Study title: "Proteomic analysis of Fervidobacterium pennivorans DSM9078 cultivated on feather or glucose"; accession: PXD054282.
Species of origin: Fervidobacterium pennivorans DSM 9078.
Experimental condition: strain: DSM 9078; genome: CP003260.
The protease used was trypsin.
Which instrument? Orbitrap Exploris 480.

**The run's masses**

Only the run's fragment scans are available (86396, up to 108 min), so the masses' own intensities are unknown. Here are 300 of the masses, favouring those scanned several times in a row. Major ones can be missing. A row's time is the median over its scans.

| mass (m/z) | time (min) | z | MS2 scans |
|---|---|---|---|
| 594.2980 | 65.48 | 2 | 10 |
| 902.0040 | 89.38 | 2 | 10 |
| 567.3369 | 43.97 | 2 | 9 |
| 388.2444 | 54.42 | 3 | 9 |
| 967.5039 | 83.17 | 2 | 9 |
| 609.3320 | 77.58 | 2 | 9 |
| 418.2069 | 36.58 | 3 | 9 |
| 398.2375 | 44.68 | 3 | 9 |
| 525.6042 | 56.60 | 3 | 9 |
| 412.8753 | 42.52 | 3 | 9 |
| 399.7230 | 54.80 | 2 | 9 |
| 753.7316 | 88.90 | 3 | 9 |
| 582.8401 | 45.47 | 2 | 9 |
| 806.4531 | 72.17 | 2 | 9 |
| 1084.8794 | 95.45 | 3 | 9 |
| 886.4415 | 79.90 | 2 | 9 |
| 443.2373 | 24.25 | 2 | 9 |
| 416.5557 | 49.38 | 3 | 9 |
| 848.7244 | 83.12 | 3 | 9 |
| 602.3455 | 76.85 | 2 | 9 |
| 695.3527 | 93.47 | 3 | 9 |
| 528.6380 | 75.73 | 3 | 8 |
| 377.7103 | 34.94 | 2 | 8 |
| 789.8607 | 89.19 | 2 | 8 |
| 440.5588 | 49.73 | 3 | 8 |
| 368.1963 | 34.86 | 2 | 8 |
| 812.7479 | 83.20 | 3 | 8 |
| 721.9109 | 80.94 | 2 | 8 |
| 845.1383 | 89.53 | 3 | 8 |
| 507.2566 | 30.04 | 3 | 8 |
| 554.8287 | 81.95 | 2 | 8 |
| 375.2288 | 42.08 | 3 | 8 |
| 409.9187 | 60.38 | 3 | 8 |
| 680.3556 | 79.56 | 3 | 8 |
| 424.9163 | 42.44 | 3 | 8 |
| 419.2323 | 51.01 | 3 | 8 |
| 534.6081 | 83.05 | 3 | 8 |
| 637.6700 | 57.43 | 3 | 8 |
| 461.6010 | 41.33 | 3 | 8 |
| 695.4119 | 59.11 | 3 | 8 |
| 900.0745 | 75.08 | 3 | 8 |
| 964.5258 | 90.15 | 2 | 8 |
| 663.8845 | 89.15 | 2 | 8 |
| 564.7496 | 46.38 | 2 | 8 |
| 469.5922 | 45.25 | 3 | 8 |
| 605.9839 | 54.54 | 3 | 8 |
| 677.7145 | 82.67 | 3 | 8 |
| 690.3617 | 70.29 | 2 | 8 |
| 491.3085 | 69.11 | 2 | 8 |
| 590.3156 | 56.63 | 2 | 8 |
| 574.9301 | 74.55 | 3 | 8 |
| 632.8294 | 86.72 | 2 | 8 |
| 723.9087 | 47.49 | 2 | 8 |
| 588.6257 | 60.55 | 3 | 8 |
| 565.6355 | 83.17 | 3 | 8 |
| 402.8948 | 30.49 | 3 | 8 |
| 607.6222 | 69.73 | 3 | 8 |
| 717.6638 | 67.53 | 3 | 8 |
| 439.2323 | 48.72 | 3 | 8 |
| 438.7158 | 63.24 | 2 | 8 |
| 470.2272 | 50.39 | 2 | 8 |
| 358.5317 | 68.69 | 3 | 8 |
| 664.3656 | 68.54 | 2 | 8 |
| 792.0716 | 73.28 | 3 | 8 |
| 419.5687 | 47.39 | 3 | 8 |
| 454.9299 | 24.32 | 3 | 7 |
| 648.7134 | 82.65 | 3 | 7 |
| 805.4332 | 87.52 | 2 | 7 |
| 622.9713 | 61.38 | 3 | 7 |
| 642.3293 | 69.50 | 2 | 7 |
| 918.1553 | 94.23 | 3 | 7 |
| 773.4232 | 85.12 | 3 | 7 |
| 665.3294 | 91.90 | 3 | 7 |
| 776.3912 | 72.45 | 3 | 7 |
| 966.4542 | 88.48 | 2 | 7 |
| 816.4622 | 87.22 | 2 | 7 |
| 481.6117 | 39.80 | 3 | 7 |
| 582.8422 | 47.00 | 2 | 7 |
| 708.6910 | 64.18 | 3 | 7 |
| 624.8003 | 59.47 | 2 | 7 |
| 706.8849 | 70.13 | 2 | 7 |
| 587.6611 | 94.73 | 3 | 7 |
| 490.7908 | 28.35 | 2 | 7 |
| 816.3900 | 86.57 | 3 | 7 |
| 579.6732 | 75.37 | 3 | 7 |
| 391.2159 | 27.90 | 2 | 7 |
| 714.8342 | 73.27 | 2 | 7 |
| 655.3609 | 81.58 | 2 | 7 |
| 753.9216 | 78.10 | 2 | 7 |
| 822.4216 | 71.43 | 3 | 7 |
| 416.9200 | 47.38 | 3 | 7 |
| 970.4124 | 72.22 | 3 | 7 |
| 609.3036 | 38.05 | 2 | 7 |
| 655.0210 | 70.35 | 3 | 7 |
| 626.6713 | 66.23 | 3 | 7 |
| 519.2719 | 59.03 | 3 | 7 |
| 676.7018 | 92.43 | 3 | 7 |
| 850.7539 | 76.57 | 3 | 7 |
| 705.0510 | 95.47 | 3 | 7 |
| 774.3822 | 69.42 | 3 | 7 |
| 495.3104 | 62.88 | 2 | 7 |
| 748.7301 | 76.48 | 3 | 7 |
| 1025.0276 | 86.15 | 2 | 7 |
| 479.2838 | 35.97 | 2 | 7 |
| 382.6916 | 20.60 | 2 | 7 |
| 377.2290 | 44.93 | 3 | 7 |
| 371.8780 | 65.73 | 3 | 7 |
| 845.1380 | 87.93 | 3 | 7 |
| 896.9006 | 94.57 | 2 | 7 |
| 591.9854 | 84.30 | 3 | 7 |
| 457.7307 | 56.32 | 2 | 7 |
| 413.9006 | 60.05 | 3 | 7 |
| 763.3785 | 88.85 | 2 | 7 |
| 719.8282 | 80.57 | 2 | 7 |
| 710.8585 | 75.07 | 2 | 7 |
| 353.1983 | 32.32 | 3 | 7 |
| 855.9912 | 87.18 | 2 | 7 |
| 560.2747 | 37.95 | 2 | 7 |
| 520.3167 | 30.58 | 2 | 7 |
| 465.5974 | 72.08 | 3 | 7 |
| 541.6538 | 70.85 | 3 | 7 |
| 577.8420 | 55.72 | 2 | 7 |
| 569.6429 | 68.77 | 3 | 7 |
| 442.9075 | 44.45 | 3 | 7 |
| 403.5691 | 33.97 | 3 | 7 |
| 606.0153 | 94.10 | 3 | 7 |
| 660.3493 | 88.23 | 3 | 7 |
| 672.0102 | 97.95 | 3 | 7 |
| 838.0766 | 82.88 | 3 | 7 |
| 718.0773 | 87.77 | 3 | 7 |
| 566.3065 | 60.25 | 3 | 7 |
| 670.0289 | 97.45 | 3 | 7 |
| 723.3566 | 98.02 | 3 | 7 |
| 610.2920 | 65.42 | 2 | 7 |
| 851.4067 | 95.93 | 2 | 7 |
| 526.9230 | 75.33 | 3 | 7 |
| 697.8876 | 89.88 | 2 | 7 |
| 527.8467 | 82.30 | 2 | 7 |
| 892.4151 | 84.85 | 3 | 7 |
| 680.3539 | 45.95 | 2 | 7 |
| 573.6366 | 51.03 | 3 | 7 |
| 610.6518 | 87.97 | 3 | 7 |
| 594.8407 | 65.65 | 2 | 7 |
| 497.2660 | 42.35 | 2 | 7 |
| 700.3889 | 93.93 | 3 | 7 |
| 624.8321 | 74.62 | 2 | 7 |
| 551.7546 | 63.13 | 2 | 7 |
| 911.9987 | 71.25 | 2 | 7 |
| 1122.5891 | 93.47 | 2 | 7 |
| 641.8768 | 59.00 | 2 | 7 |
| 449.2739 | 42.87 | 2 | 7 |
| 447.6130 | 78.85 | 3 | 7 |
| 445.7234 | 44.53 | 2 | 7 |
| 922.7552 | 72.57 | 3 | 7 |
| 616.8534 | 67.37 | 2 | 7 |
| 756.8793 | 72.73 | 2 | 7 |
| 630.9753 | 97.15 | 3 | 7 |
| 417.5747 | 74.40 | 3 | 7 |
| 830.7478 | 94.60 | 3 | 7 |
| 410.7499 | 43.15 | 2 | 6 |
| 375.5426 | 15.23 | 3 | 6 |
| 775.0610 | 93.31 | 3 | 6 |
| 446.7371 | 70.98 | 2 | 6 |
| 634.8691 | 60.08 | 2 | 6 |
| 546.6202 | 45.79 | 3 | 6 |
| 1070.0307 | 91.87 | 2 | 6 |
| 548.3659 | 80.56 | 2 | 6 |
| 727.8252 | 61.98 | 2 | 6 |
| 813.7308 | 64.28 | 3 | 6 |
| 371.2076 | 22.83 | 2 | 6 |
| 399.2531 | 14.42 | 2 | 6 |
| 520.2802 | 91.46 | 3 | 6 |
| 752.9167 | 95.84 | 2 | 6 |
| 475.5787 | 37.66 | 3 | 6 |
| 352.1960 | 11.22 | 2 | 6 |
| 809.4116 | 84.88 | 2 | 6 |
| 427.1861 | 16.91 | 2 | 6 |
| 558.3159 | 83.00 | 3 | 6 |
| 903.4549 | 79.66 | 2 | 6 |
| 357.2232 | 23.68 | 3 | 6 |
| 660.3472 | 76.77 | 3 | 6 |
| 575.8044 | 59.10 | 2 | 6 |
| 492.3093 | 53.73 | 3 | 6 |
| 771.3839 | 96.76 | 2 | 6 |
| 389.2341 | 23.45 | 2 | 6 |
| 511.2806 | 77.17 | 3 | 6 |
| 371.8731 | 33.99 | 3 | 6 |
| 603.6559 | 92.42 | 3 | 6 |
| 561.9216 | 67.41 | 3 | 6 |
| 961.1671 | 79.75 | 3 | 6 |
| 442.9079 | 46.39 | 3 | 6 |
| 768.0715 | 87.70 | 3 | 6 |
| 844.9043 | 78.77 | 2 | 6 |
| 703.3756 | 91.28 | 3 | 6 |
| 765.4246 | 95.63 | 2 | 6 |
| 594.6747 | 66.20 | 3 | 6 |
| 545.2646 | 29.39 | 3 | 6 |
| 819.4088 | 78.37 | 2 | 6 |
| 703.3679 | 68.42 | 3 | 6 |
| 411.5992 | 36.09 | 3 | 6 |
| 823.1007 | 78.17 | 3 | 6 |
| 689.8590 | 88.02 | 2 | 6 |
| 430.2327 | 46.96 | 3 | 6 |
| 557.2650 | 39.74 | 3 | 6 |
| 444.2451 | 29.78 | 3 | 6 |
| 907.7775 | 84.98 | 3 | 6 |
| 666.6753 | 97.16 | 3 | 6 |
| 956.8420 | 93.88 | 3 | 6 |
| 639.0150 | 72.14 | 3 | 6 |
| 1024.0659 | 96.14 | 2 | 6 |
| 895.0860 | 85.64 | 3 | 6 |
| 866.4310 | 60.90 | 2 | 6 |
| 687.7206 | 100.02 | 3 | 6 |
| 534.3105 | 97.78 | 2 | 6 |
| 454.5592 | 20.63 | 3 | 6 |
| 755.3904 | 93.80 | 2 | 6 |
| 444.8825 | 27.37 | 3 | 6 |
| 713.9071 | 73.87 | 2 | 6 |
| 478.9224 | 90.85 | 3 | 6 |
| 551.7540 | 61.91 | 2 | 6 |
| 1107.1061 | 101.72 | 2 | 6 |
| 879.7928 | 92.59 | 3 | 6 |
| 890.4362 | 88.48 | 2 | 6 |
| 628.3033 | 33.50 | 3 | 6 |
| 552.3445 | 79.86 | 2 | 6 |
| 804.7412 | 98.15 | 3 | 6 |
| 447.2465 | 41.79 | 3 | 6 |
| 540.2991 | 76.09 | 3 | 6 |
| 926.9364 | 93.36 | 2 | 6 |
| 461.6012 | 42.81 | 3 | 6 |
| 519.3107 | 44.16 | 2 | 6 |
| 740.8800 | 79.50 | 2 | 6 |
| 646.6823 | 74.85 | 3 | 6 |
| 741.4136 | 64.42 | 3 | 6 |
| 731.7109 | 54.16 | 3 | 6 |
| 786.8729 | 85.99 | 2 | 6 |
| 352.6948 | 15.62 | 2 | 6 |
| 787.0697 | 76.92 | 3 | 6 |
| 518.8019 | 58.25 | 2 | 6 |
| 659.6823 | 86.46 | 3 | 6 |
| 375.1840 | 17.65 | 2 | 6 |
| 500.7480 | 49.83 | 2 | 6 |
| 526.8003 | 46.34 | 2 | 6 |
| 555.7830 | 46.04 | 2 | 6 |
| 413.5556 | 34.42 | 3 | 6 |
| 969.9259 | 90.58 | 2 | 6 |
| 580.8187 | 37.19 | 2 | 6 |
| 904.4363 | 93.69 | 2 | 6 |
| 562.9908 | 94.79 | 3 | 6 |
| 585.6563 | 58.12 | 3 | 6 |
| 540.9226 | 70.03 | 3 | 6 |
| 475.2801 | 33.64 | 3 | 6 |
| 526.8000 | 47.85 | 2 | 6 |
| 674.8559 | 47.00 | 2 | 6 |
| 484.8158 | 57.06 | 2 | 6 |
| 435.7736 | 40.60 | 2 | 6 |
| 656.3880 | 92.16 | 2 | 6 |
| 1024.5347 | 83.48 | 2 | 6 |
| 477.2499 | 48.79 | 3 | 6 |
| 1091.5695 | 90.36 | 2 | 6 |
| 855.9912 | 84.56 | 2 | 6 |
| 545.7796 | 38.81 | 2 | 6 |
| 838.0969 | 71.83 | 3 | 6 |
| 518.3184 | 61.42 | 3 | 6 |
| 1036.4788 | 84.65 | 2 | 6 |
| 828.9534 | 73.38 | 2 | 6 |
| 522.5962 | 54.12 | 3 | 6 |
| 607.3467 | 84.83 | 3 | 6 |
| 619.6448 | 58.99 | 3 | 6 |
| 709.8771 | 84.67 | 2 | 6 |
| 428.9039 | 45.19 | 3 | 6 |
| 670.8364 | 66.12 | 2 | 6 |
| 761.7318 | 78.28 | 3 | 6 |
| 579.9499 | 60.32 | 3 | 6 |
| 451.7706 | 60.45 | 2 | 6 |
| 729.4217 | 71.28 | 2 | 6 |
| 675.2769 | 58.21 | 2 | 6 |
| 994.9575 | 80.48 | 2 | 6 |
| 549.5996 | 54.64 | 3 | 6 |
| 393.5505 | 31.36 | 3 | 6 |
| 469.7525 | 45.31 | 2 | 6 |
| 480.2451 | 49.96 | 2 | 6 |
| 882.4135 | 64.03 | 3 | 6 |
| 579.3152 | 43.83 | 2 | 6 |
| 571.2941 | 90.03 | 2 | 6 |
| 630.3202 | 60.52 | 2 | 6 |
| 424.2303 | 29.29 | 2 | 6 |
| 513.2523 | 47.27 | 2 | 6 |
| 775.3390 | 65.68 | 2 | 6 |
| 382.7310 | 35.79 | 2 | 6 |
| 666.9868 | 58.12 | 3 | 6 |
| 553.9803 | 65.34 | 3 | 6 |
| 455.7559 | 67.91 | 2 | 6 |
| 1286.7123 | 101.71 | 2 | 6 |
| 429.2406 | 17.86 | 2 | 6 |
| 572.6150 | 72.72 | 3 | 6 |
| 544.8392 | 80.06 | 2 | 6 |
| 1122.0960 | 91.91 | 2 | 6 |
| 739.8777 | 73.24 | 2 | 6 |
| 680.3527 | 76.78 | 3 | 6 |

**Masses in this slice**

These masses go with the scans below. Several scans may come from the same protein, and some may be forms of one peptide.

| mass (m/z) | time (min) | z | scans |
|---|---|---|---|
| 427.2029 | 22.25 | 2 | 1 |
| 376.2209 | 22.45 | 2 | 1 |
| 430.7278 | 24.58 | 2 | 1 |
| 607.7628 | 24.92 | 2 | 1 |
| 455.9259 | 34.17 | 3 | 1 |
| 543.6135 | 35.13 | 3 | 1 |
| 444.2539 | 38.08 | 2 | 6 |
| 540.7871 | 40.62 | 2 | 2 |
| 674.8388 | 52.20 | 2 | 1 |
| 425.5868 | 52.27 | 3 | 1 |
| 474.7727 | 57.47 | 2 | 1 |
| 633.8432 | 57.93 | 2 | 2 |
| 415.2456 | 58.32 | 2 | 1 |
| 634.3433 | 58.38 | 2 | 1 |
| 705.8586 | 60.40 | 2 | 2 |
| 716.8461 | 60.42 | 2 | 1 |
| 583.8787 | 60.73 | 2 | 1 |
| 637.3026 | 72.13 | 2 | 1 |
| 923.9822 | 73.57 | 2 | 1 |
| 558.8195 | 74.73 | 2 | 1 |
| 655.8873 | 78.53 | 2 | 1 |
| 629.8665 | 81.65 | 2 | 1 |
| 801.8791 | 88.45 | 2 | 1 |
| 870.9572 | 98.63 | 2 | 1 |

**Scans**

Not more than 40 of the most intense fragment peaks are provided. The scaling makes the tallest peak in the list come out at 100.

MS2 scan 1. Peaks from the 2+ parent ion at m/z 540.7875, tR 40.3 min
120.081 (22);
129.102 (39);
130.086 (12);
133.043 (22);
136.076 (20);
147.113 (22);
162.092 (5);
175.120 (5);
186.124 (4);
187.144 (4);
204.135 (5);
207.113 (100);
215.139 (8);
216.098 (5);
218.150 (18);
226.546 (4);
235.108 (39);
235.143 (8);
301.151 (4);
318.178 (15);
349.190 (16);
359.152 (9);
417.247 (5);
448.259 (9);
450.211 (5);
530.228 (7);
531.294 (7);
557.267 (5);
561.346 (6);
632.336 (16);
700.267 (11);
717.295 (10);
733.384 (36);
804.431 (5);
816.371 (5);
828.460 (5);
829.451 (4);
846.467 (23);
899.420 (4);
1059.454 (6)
Best hit: SFLTTNVNGK (prob. 0.99)
Matched peaks:
ion	m/z
imm(F)	120.081
y1-H2O	129.102
y1-NH3	130.086
y1	147.113
y2-H2O	186.124
LT-CO internal	187.144
y2	204.135
a2	207.113
LT internal	215.139
TN internal	216.098
b2	235.108
y3-NH3	301.151
y3	318.178
y4	417.247
y5	531.294
y6	632.336
y7	733.384
y8-H2O	828.460
y8	846.467
Apparently also in the isolation window: C[+57.0215]PSRTDVNELVMAK [z=3] - y2 218.150, y3 349.190, y4 448.259, y5 561.346, b6 717.295, y7 804.431, b7 816.371, b9 1059.454

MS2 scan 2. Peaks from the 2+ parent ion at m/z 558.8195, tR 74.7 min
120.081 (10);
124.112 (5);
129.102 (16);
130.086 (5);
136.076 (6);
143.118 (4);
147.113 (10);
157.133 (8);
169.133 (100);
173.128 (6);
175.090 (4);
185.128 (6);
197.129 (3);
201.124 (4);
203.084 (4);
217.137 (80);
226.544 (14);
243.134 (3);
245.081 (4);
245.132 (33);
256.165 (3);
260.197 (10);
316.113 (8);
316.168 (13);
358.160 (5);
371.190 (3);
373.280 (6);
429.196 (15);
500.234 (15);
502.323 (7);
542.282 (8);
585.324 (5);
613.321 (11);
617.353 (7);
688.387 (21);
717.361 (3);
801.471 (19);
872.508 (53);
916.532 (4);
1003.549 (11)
Best hit: LMALADEIIK (prob. 0.99)
Matched peaks:
ion	m/z
y1-H2O	129.102
y1-NH3	130.086
y1	147.113
AL-CO internal	157.133
MA-CO internal	175.090
AL internal	185.128
MA internal	203.084
a2	217.137
EI internal	243.134
b2	245.132
ALA internal	256.165
y2	260.197
ADE internal	316.113
b3	316.168
DEI internal	358.160
ALAD internal	371.190
y3	373.280
LADE internal	429.196
y4	502.323
y5	617.353
y6	688.387
y7	801.471
y8	872.508
y9	1003.549

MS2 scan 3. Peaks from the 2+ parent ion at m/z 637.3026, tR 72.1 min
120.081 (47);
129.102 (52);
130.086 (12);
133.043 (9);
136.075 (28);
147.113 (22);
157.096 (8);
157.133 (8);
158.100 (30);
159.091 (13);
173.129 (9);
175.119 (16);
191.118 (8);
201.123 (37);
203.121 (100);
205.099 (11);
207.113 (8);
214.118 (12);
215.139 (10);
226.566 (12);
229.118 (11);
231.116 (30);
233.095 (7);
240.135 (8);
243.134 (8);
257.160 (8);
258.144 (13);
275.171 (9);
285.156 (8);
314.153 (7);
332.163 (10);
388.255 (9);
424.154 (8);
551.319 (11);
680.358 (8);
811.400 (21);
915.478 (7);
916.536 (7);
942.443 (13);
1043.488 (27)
Best hit: MVTMMEYLQK (prob. 0.99)
Matched peaks:
ion	m/z
y1-H2O	129.102
y1-NH3	130.086
imm(Y)	136.075
y1	147.113
VT-CO internal	173.129
VT internal	201.123
a2	203.121
TM-CO internal	205.099
b2	231.116
TM internal	233.095
y2-H2O	257.160
y2-NH3	258.144
y2	275.171
b3-H2O	314.153
b3	332.163
y3	388.255
MEY internal	424.154
y4	551.319
y5	680.358
y6	811.400
y7	942.443
y8	1043.488

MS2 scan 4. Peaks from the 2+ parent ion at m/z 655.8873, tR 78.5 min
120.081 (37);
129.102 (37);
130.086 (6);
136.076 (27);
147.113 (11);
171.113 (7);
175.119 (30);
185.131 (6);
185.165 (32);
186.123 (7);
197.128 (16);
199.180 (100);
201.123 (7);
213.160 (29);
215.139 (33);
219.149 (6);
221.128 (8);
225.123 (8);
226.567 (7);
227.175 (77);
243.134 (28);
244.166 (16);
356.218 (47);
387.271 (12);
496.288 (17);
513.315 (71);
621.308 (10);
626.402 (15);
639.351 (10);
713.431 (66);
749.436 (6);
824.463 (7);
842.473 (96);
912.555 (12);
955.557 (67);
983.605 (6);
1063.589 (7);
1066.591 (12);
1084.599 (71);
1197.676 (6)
Best hit: LLEIESLPLQR (prob. 0.99)
Matched peaks:
ion	m/z
y1	175.119
a2	199.180
SL internal	201.123
LE-CO internal	215.139
LE-H2O internal	225.123
b2	227.175
LE internal	243.134
b3	356.218
y4-NH3	496.288
y4	513.315
y5	626.402
y6	713.431
y7-H2O	824.463
y7	842.473
y8	955.557
y9-H2O	1066.591
y9	1084.599
y10	1197.676

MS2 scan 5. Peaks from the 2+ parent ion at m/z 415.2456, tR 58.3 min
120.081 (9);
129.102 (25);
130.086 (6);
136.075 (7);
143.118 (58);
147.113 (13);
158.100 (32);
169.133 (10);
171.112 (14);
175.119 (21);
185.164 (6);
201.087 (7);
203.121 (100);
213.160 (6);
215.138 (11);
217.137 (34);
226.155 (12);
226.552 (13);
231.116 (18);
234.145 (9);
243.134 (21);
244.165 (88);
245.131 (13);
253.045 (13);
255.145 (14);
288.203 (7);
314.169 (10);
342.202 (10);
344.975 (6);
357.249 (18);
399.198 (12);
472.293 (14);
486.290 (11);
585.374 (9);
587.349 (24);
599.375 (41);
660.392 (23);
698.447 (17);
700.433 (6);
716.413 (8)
Best hit: MVIELPK (prob. 0.98)
Matched peaks:
ion	m/z
y1-H2O	129.102
y1-NH3	130.086
y1	147.113
VI-CO internal	185.164
a2	203.121
VI internal	213.160
IE-CO internal	215.138
y2-H2O	226.155
b2	231.116
IE internal	243.134
y2	244.165
VIE internal	342.202
y3	357.249
y4	486.290
y5	599.375
y6	698.447

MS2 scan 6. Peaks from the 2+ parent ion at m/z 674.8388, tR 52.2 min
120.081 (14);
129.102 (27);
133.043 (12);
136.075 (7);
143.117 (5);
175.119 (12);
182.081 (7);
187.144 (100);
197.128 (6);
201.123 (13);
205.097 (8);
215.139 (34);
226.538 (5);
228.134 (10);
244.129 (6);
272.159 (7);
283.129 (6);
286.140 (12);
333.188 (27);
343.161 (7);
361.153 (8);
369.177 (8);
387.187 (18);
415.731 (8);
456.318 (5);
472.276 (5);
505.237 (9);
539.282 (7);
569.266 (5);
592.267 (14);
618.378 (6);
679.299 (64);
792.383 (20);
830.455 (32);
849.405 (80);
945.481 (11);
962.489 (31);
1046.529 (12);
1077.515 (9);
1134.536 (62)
Best hit: TLGDLGISSGDTGR (prob. 0.99)
Matched peaks:
ion	m/z
y1	175.119
a2	187.144
b2-H2O	197.128
IS internal	201.123
b2	215.139
b3	272.159
LGD internal	286.140
y3	333.188
GDLG internal	343.161
b4-H2O	369.177
b4	387.187
y5	505.237
b6-H2O	539.282
y6	592.267
y7	679.299
y8	792.383
y9	849.405
y10	962.489
y11	1077.515
y12	1134.536

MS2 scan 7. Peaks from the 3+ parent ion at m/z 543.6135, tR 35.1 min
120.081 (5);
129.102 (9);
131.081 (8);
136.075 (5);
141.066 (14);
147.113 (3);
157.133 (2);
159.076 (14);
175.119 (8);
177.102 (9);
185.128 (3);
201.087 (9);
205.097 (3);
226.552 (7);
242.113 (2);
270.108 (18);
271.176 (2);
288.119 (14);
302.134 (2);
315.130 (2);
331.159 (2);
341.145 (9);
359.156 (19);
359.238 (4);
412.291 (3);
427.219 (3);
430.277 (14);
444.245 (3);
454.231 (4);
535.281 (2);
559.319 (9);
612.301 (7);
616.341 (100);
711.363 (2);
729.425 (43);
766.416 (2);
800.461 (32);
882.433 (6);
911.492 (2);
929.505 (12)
Best hit: LNDKYTQYTNLQK (prob. 0.55); else none of these (prob. 0.45)
Matched peaks:
ion	m/z
y1-H2O	129.102
imm(Y)	136.075
y1	147.113
b4-NH3	454.231
y6	766.416
Apparently also in the isolation window: GTEAIGEAAIR [z=2] - b2 159.076, y1 175.119, b3 288.119, b4 359.156, y3 359.238, y4 430.277, y5 559.319, y6 616.341, y7 729.425, y8 800.461, y9 929.505

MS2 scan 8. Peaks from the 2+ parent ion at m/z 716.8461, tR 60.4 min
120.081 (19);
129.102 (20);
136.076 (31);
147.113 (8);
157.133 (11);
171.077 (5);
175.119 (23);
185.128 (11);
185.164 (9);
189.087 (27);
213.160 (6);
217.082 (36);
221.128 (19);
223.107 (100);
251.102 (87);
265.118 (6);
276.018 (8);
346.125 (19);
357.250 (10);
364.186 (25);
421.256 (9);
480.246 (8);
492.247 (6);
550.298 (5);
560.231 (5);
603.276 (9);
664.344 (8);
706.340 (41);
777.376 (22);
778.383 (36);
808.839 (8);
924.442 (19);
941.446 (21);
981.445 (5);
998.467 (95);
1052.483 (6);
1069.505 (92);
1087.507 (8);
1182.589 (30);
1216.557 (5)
Best hit: SYLAGYNNEFVR (prob. 0.99)
Matched peaks:
ion	m/z
imm(F)	120.081
imm(Y)	136.076
LA-CO internal	157.133
y1	175.119
LA internal	185.128
a2	223.107
b2	251.102
b3	364.186
y3	421.256
b5	492.247
y4	550.298
y5	664.344
y6	778.383
y7	941.446
y8-NH3	981.445
y8	998.467
y9-NH3	1052.483
y9	1069.505
y10	1182.589

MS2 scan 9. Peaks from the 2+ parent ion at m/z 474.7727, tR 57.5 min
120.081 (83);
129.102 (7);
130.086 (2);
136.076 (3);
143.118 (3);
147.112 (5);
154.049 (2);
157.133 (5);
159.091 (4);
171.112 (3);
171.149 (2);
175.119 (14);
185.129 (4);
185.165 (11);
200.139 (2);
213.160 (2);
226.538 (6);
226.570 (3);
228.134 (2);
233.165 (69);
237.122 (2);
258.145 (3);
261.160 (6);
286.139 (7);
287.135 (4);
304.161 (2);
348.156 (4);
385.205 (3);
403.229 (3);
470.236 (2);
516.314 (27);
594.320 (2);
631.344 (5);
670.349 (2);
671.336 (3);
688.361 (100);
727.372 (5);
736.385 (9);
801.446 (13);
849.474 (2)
Best hit: VIAEFLEK (prob. 0.90)
Matched peaks:
ion	m/z
imm(F)	120.081
y1-H2O	129.102
y1-NH3	130.086
y1	147.112
a2	185.165
b2	213.160
y2-H2O	258.145
AEF internal	348.156
y6	736.385
y7	849.474
Apparently also in the isolation window: FIGDLVER [z=2] - y1 175.119, b2 261.160, y2 304.161, y3 403.229, y4 516.314, y5 631.344, y6 688.361, y7 801.446

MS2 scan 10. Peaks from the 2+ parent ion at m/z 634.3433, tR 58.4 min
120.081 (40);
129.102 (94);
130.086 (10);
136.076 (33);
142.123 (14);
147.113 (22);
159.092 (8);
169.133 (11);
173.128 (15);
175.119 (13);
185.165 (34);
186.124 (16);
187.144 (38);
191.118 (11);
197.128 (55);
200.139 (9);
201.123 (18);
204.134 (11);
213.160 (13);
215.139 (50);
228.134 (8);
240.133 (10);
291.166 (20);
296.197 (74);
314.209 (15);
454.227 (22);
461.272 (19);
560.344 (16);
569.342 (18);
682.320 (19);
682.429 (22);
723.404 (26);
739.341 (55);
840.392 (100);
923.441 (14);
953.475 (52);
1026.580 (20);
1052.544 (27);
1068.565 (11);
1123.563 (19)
Best hit: LTVITGPMYSGK with an M+1 precursor (prob. 0.99)
Matched peaks:
ion	m/z
y1-H2O	129.102
y1-NH3	130.086
imm(Y)	136.076
y1	147.113
TV-CO internal	173.128
VI-CO internal	185.165
y2-H2O	186.124
a2	187.144
b2-H2O	197.128
TV internal	201.123
y2	204.134
VI internal	213.160
b2	215.139
y3	291.166
b3-H2O	296.197
b3	314.209
y4	454.227
y6	682.320
y7	739.341
y8	840.392
y9	953.475
y10	1052.544

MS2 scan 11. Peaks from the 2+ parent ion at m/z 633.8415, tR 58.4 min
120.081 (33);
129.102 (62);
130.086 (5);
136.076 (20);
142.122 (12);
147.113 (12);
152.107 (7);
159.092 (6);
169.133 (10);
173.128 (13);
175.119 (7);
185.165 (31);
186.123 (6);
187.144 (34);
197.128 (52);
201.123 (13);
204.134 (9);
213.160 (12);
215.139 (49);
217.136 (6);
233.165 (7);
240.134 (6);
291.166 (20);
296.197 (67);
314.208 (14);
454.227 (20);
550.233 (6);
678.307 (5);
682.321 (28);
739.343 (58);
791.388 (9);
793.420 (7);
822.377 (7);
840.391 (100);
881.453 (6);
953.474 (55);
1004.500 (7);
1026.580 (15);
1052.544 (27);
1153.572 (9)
Best hit: LTVITGPMYSGK (prob. 0.99)
Matched peaks:
ion	m/z
y1-H2O	129.102
y1-NH3	130.086
imm(Y)	136.076
y1	147.113
TV-CO internal	173.128
VI-CO internal	185.165
y2-H2O	186.123
a2	187.144
b2-H2O	197.128
TV internal	201.123
y2	204.134
VI internal	213.160
b2	215.139
y3	291.166
b3-H2O	296.197
b3	314.208
y4	454.227
y6	682.321
y7	739.343
y8-H2O	822.377
y8	840.391
y9	953.474
y10	1052.544

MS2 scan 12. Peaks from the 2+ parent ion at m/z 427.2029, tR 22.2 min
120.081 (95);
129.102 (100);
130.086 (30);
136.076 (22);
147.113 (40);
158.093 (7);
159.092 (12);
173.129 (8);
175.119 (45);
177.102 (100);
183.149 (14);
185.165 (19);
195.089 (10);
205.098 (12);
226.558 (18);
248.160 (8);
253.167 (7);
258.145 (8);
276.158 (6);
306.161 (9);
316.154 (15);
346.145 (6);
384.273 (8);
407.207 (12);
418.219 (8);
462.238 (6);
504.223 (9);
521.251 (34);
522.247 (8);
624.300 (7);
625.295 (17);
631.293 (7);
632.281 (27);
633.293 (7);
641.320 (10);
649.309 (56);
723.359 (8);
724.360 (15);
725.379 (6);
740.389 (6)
Best hit: GFQNTMR (prob. 0.90)
Matched peaks:
ion	m/z
imm(F)	120.081
y1-NH3	158.093
y1	175.119
a2	177.102
b2	205.098
y2	306.161
y5-H2O^2+	316.154
y3	407.207
y4-NH3	504.223
y4	521.251
y5-H2O	631.293
y5-NH3	632.281
y5	649.309

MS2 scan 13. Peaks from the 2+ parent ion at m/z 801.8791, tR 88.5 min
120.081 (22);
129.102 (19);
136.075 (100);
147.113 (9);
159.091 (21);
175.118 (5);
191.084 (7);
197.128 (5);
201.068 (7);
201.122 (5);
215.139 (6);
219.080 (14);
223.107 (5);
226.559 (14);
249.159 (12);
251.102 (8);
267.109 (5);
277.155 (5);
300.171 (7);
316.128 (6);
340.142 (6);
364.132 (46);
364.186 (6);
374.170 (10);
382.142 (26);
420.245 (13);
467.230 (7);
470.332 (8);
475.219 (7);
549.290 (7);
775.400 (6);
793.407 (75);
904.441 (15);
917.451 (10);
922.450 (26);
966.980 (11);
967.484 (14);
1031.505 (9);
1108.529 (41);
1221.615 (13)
Best hit: MSYLWEPFETTAK (prob. 0.99)
Matched peaks:
ion	m/z
imm(F)	120.081
y1-H2O	129.102
imm(Y)	136.075
y1	147.113
imm(W)	159.091
a2	191.084
b2-H2O	201.068
y2-NH3	201.122
b2	219.080
SY-CO internal	223.107
YL-CO internal	249.159
SY internal	251.102
YL internal	277.155
LW internal	300.171
WE internal	316.128
b3-H2O	364.132
SYL internal	364.186
EPF internal	374.170
b3	382.142
y4	420.245
PFET internal	475.219
y5	549.290
y7-H2O	775.400
y7	793.407
y8-H2O	904.441
y8	922.450
y9	1108.529
y10	1221.615

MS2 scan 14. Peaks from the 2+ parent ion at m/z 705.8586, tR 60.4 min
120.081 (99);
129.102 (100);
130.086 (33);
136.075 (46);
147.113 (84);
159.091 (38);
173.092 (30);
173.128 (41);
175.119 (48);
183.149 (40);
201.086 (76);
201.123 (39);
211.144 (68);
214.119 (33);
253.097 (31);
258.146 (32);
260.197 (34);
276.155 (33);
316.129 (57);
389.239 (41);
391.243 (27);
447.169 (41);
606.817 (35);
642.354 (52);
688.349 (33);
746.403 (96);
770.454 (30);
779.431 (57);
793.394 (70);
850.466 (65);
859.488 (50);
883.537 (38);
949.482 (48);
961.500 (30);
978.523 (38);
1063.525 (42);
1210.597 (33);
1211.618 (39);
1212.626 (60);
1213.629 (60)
Best hit: VTFNGVTEELSSK (prob. 0.90)
Matched peaks:
ion	m/z
imm(F)	120.081
y1-H2O	129.102
y1-NH3	130.086
y1	147.113
a2	173.128
b2	201.123
GVT internal	258.146
y7	793.394
y9	949.482
y10	1063.525
y11	1210.597
Apparently also in the isolation window: EGTM[+15.9949]QAYNILEK [z=2] - y2 276.155, y3 389.239, y6 779.431, y7 850.466, y8 978.523

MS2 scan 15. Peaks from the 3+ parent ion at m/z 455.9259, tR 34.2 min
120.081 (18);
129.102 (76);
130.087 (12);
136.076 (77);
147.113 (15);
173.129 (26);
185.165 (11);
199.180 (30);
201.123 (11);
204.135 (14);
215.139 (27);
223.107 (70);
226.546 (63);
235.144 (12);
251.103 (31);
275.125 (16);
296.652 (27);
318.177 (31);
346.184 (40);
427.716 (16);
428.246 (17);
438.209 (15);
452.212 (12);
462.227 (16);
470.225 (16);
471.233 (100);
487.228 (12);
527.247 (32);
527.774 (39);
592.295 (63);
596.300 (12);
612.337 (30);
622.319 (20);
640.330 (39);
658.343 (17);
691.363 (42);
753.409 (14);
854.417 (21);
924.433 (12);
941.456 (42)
Best hit: VVILTGSSAYDLK (prob. 0.40); else none of these (prob. 0.60)
Matched peaks:
ion	m/z
y1-H2O	129.102
y1-NH3	130.087
imm(Y)	136.076
y1	147.113
y5-NH3^2+	296.652
y9-H2O^2+	462.227
y9^2+	471.233
y10^2+	527.774
y5-NH3	592.295
y9-NH3	924.433
y9	941.456

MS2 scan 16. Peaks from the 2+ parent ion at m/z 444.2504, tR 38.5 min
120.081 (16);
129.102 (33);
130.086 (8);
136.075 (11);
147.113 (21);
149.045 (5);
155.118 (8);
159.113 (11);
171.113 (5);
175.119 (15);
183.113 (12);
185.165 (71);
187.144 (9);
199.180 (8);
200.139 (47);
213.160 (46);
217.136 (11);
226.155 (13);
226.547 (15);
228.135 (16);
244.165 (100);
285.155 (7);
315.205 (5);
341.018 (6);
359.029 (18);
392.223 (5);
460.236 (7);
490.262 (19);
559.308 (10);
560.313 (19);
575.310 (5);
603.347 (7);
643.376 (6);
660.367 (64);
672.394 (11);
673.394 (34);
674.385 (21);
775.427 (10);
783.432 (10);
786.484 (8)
Best hit: NLGISVER (prob. 0.99)
Matched peaks:
ion	m/z
y1	175.119
a2	200.139
b2	228.135
b3	285.155
y4	490.262
y5	603.347
y6	660.367

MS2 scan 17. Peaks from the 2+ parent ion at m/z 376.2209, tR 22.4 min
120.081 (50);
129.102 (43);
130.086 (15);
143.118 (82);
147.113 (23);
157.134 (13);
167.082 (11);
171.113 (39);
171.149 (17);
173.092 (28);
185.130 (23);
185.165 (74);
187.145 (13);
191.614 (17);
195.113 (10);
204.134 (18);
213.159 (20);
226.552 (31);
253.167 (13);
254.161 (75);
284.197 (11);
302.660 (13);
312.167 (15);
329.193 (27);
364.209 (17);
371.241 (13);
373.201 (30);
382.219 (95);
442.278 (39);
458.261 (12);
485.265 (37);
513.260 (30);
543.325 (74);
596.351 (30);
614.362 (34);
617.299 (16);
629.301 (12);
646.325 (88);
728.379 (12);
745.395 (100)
Best hit: no peptide assigned

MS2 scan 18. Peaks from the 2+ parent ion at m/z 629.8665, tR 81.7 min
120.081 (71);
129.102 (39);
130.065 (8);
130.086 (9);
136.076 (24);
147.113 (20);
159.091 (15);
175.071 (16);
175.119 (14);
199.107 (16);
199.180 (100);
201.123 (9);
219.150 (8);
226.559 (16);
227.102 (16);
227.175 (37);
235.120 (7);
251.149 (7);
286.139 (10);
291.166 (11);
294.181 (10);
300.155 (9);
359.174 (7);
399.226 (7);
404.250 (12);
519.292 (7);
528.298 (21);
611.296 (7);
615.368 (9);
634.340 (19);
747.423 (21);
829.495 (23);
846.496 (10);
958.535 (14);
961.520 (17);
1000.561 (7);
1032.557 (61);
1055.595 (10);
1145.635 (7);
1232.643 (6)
Best hit: IIADVITELSGK (prob. 0.99)
Matched peaks:
ion	m/z
y1-H2O	129.102
y1-NH3	130.086
y1	147.113
a2	199.180
LS internal	201.123
b2	227.175
ADV internal	286.139
y3	291.166
IAD internal	300.155
IADV internal	399.226
y4	404.250
y6	634.340
y7	747.423
y8	846.496
y9	961.520
y10	1032.557
b10	1055.595
y11	1145.635

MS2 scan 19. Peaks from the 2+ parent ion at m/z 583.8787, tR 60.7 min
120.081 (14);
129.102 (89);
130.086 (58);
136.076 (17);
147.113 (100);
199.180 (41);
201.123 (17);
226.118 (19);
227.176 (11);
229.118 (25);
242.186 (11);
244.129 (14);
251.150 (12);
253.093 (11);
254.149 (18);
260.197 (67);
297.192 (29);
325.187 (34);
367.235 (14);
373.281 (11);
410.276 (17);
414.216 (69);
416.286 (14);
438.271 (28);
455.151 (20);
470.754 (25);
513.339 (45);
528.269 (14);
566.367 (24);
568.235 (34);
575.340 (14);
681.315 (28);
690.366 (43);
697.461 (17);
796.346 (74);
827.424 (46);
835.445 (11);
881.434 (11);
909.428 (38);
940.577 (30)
Best hit: none found

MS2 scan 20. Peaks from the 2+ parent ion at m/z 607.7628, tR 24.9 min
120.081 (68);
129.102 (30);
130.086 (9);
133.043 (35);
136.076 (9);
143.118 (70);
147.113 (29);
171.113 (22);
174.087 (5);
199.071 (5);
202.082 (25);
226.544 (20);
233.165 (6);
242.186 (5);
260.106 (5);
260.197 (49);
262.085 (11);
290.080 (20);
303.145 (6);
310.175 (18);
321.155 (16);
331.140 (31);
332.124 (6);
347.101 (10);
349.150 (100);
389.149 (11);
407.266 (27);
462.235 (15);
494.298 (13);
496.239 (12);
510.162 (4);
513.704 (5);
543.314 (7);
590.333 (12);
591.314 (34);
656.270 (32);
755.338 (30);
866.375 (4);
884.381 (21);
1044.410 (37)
Best hit: AVC[+57.0215]EVC[+57.0215]GEYK (prob. 0.99)
Matched peaks:
ion	m/z
y1-H2O	129.102
y1-NH3	130.086
imm(C(cam))	133.043
imm(Y)	136.076
a2	143.118
y1	147.113
b2	171.113
a3	303.145
y2	310.175
b3	331.140
C[+57.0215]GE internal	347.101
VC[+57.0215]E internal	389.149
y4	496.239
C[+57.0215]GEY internal	510.162
y8-H2O^2+	513.704
y5	656.270
y6	755.338
y7-H2O	866.375
y7	884.381
y8	1044.410

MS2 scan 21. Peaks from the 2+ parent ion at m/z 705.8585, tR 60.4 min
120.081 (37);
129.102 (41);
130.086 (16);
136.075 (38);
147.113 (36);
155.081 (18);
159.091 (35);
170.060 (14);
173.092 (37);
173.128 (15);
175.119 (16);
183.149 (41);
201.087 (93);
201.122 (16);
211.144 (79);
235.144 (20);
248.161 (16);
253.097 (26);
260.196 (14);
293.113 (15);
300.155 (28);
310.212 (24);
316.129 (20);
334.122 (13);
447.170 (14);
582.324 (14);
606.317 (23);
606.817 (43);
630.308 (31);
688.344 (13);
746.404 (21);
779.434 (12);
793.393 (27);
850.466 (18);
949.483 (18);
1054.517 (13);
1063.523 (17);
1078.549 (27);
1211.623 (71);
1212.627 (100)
Same precursor as scan 14 and at about the same time. Shared peaks include that scan's b2, y1, y7, y9 and y10.
Best hit: VTFNGVTEELSSK (prob. 0.90)
Matched peaks:
ion	m/z
imm(F)	120.081
y1-H2O	129.102
y1-NH3	130.086
y1	147.113
a2	173.128
b2	201.122
y7	793.393
y9	949.483
y10	1063.523

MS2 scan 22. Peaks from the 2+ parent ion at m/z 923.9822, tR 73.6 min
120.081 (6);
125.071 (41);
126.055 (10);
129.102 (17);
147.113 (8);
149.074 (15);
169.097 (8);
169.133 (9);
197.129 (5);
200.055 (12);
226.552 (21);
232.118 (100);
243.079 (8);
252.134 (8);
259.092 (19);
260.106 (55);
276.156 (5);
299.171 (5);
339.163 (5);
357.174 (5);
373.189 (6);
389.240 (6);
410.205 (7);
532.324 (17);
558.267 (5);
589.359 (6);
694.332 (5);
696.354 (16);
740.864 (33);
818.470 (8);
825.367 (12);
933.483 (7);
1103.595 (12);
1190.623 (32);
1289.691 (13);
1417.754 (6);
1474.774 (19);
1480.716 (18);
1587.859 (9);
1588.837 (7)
Best hit: MQIGGAVSGLDTQSIIEK (prob. 0.99)
Matched peaks:
ion	m/z
y1-H2O	129.102
y1	147.113
b2-NH3	243.079
b2	260.106
y2	276.156
QIG internal	299.171
b3	373.189
y3	389.240
b6	558.267
y5	589.359
y7	818.470
y8	933.483
y10	1103.595
y11	1190.623
y12	1289.691
y14	1417.754
y15	1474.774
y16	1587.859

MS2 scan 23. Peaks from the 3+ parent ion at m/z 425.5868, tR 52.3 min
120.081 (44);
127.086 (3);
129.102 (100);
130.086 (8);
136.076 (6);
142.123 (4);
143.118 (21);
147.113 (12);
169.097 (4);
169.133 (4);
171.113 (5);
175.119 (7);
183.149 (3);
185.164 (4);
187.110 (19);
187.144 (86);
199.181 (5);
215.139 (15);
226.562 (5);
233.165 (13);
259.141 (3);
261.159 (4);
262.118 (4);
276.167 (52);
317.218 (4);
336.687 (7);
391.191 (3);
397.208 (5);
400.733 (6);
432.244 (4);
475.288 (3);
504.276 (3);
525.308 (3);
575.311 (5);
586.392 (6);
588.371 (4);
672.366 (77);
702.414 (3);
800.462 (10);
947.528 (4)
Best hit: TLIFKPAIDTR (prob. 0.99)
Matched peaks:
ion	m/z
imm(F)	120.081
PA internal	169.097
y1	175.119
a2	187.144
b2	215.139
IF-CO internal	233.165
y2-NH3	259.141
IF internal	261.159
y2	276.167
y6^2+	336.687
y3	391.191
PAID internal	397.208
y7^2+	400.733
b4	475.288
y4	504.276
y5	575.311
y6	672.366
y7	800.462
y8	947.528

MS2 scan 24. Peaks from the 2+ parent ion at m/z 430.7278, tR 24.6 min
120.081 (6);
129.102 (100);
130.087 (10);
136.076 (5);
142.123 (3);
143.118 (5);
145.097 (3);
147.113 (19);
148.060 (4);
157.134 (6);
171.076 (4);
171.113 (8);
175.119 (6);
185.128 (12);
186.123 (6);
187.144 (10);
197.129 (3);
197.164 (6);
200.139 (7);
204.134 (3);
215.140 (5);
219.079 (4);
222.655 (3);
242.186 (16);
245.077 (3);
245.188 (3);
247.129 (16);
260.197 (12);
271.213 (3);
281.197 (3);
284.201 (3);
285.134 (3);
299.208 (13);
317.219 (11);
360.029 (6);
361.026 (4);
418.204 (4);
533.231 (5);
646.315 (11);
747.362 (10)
Best hit: ITLDENR (prob. 0.95)
Matched peaks:
ion	m/z
y1	175.119
a2	187.144
b2-H2O	197.129
b2	215.140
y3	418.204
y4	533.231
y5	646.315
y6	747.362

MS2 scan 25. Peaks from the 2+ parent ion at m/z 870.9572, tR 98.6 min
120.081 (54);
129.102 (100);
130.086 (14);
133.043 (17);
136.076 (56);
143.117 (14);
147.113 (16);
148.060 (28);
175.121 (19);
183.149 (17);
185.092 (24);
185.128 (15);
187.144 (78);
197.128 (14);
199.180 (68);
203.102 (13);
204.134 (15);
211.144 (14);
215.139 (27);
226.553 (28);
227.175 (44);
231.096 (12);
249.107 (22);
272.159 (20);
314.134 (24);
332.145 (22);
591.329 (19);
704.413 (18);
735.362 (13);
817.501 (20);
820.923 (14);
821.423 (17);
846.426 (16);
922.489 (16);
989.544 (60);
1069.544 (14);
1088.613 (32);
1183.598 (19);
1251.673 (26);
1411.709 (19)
Best hit: TTELLNFAEIYEIGK (prob. 0.99)
Matched peaks:
ion	m/z
imm(F)	120.081
y1-H2O	129.102
y1-NH3	130.086
imm(Y)	136.076
y1	147.113
b2-H2O	185.092
b2	203.102
y2	204.134
b3-H2O	314.134
b3	332.145
y8	922.489
y10	1183.598

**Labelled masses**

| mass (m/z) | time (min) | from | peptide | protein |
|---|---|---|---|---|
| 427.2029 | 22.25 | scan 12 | GFQNTMR | Flagellar hook-associated protein 2 (H9UA07) |
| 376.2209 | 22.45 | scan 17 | unlabelled | - |
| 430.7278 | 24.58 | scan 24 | ITLDENR | Flagellar hook-associated protein 2 (H9UA07) |
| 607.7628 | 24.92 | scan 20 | AVC[+57.0215]EVC[+57.0215]GEYK | tdk |
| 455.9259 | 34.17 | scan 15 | VVILTGSSAYDLK (only a guess) | ATPase (AAA+ superfamily) (H9UDK0), if the peptide is right |
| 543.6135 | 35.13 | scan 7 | LNDKYTQYTNLQK (uncertain) | Flagellar hook-associated protein 2 (H9UA07), if the peptide is right |
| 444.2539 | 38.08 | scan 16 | NLGISVER | ATPase (AAA+ superfamily) (H9UDK0) |
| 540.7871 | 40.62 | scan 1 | SFLTTNVNGK | Flagellar hook-associated protein 2 (H9UA07) |
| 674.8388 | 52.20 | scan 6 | TLGDLGISSGDTGR | Flagellar hook-associated protein 2 (H9UA07) |
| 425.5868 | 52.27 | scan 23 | TLIFKPAIDTR | tdk |
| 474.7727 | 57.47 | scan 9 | VIAEFLEK | ATPase (AAA+ superfamily) (H9UDK0) |
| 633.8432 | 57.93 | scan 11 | LTVITGPMYSGK | tdk |
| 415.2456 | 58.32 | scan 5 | MVIELPK | Uncharacterized protein (H9UBJ3) |
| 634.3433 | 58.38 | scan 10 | LTVITGPMYSGK with an M+1 precursor | tdk |
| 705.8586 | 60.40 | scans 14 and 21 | VTFNGVTEELSSK | Flagellar hook-associated protein 2 (H9UA07) |
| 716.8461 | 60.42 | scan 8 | SYLAGYNNEFVR | Uncharacterized protein (H9UBJ3) |
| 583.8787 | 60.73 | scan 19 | unlabelled | - |
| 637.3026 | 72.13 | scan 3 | MVTMMEYLQK | Flagellar hook-associated protein 2 (H9UA07) |
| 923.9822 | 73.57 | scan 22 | MQIGGAVSGLDTQSIIEK | Flagellar hook-associated protein 2 (H9UA07) |
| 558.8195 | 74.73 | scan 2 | LMALADEIIK | tdk |
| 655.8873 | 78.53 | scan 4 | LLEIESLPLQR | Flagellar hook-associated protein 2 (H9UA07) |
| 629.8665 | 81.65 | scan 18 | IIADVITELSGK | ATPase (AAA+ superfamily) (H9UDK0) |
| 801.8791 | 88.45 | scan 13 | MSYLWEPFETTAK | tdk |
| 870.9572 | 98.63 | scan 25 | TTELLNFAEIYEIGK | tdk |

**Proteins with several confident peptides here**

- Scans 1, 3, 4, 6, 12, 14, 21, 22 and 24: 8 peptides of Flagellar hook-associated protein 2 (Ferpe_0199, H9UA07). These scans cover residues 20-48, 347-359, 449-479, 482-488 and 553-562 of its 596 residues. Scan 7 may belong here too.
- Scans 2, 10, 11, 13, 20, 23 and 25: 6 peptides of Thymidine kinase (tdk, H9UC68). These scans cover residues 7-33, 36-46, 118-140 and 143-152 of its 200 residues.
- Scans 5 and 8: 2 peptides of Uncharacterized protein (Ferpe_0769, H9UBJ3). These scans cover residues 100-111 and 183-189 of its 389 residues.
- Scans 9, 16 and 18: 3 peptides of ATPase (AAA+ superfamily) (Ferpe_1525, H9UDK0). These scans cover residues 187-194, 234-241 and 343-354 of its 460 residues. Scan 15 may belong here too.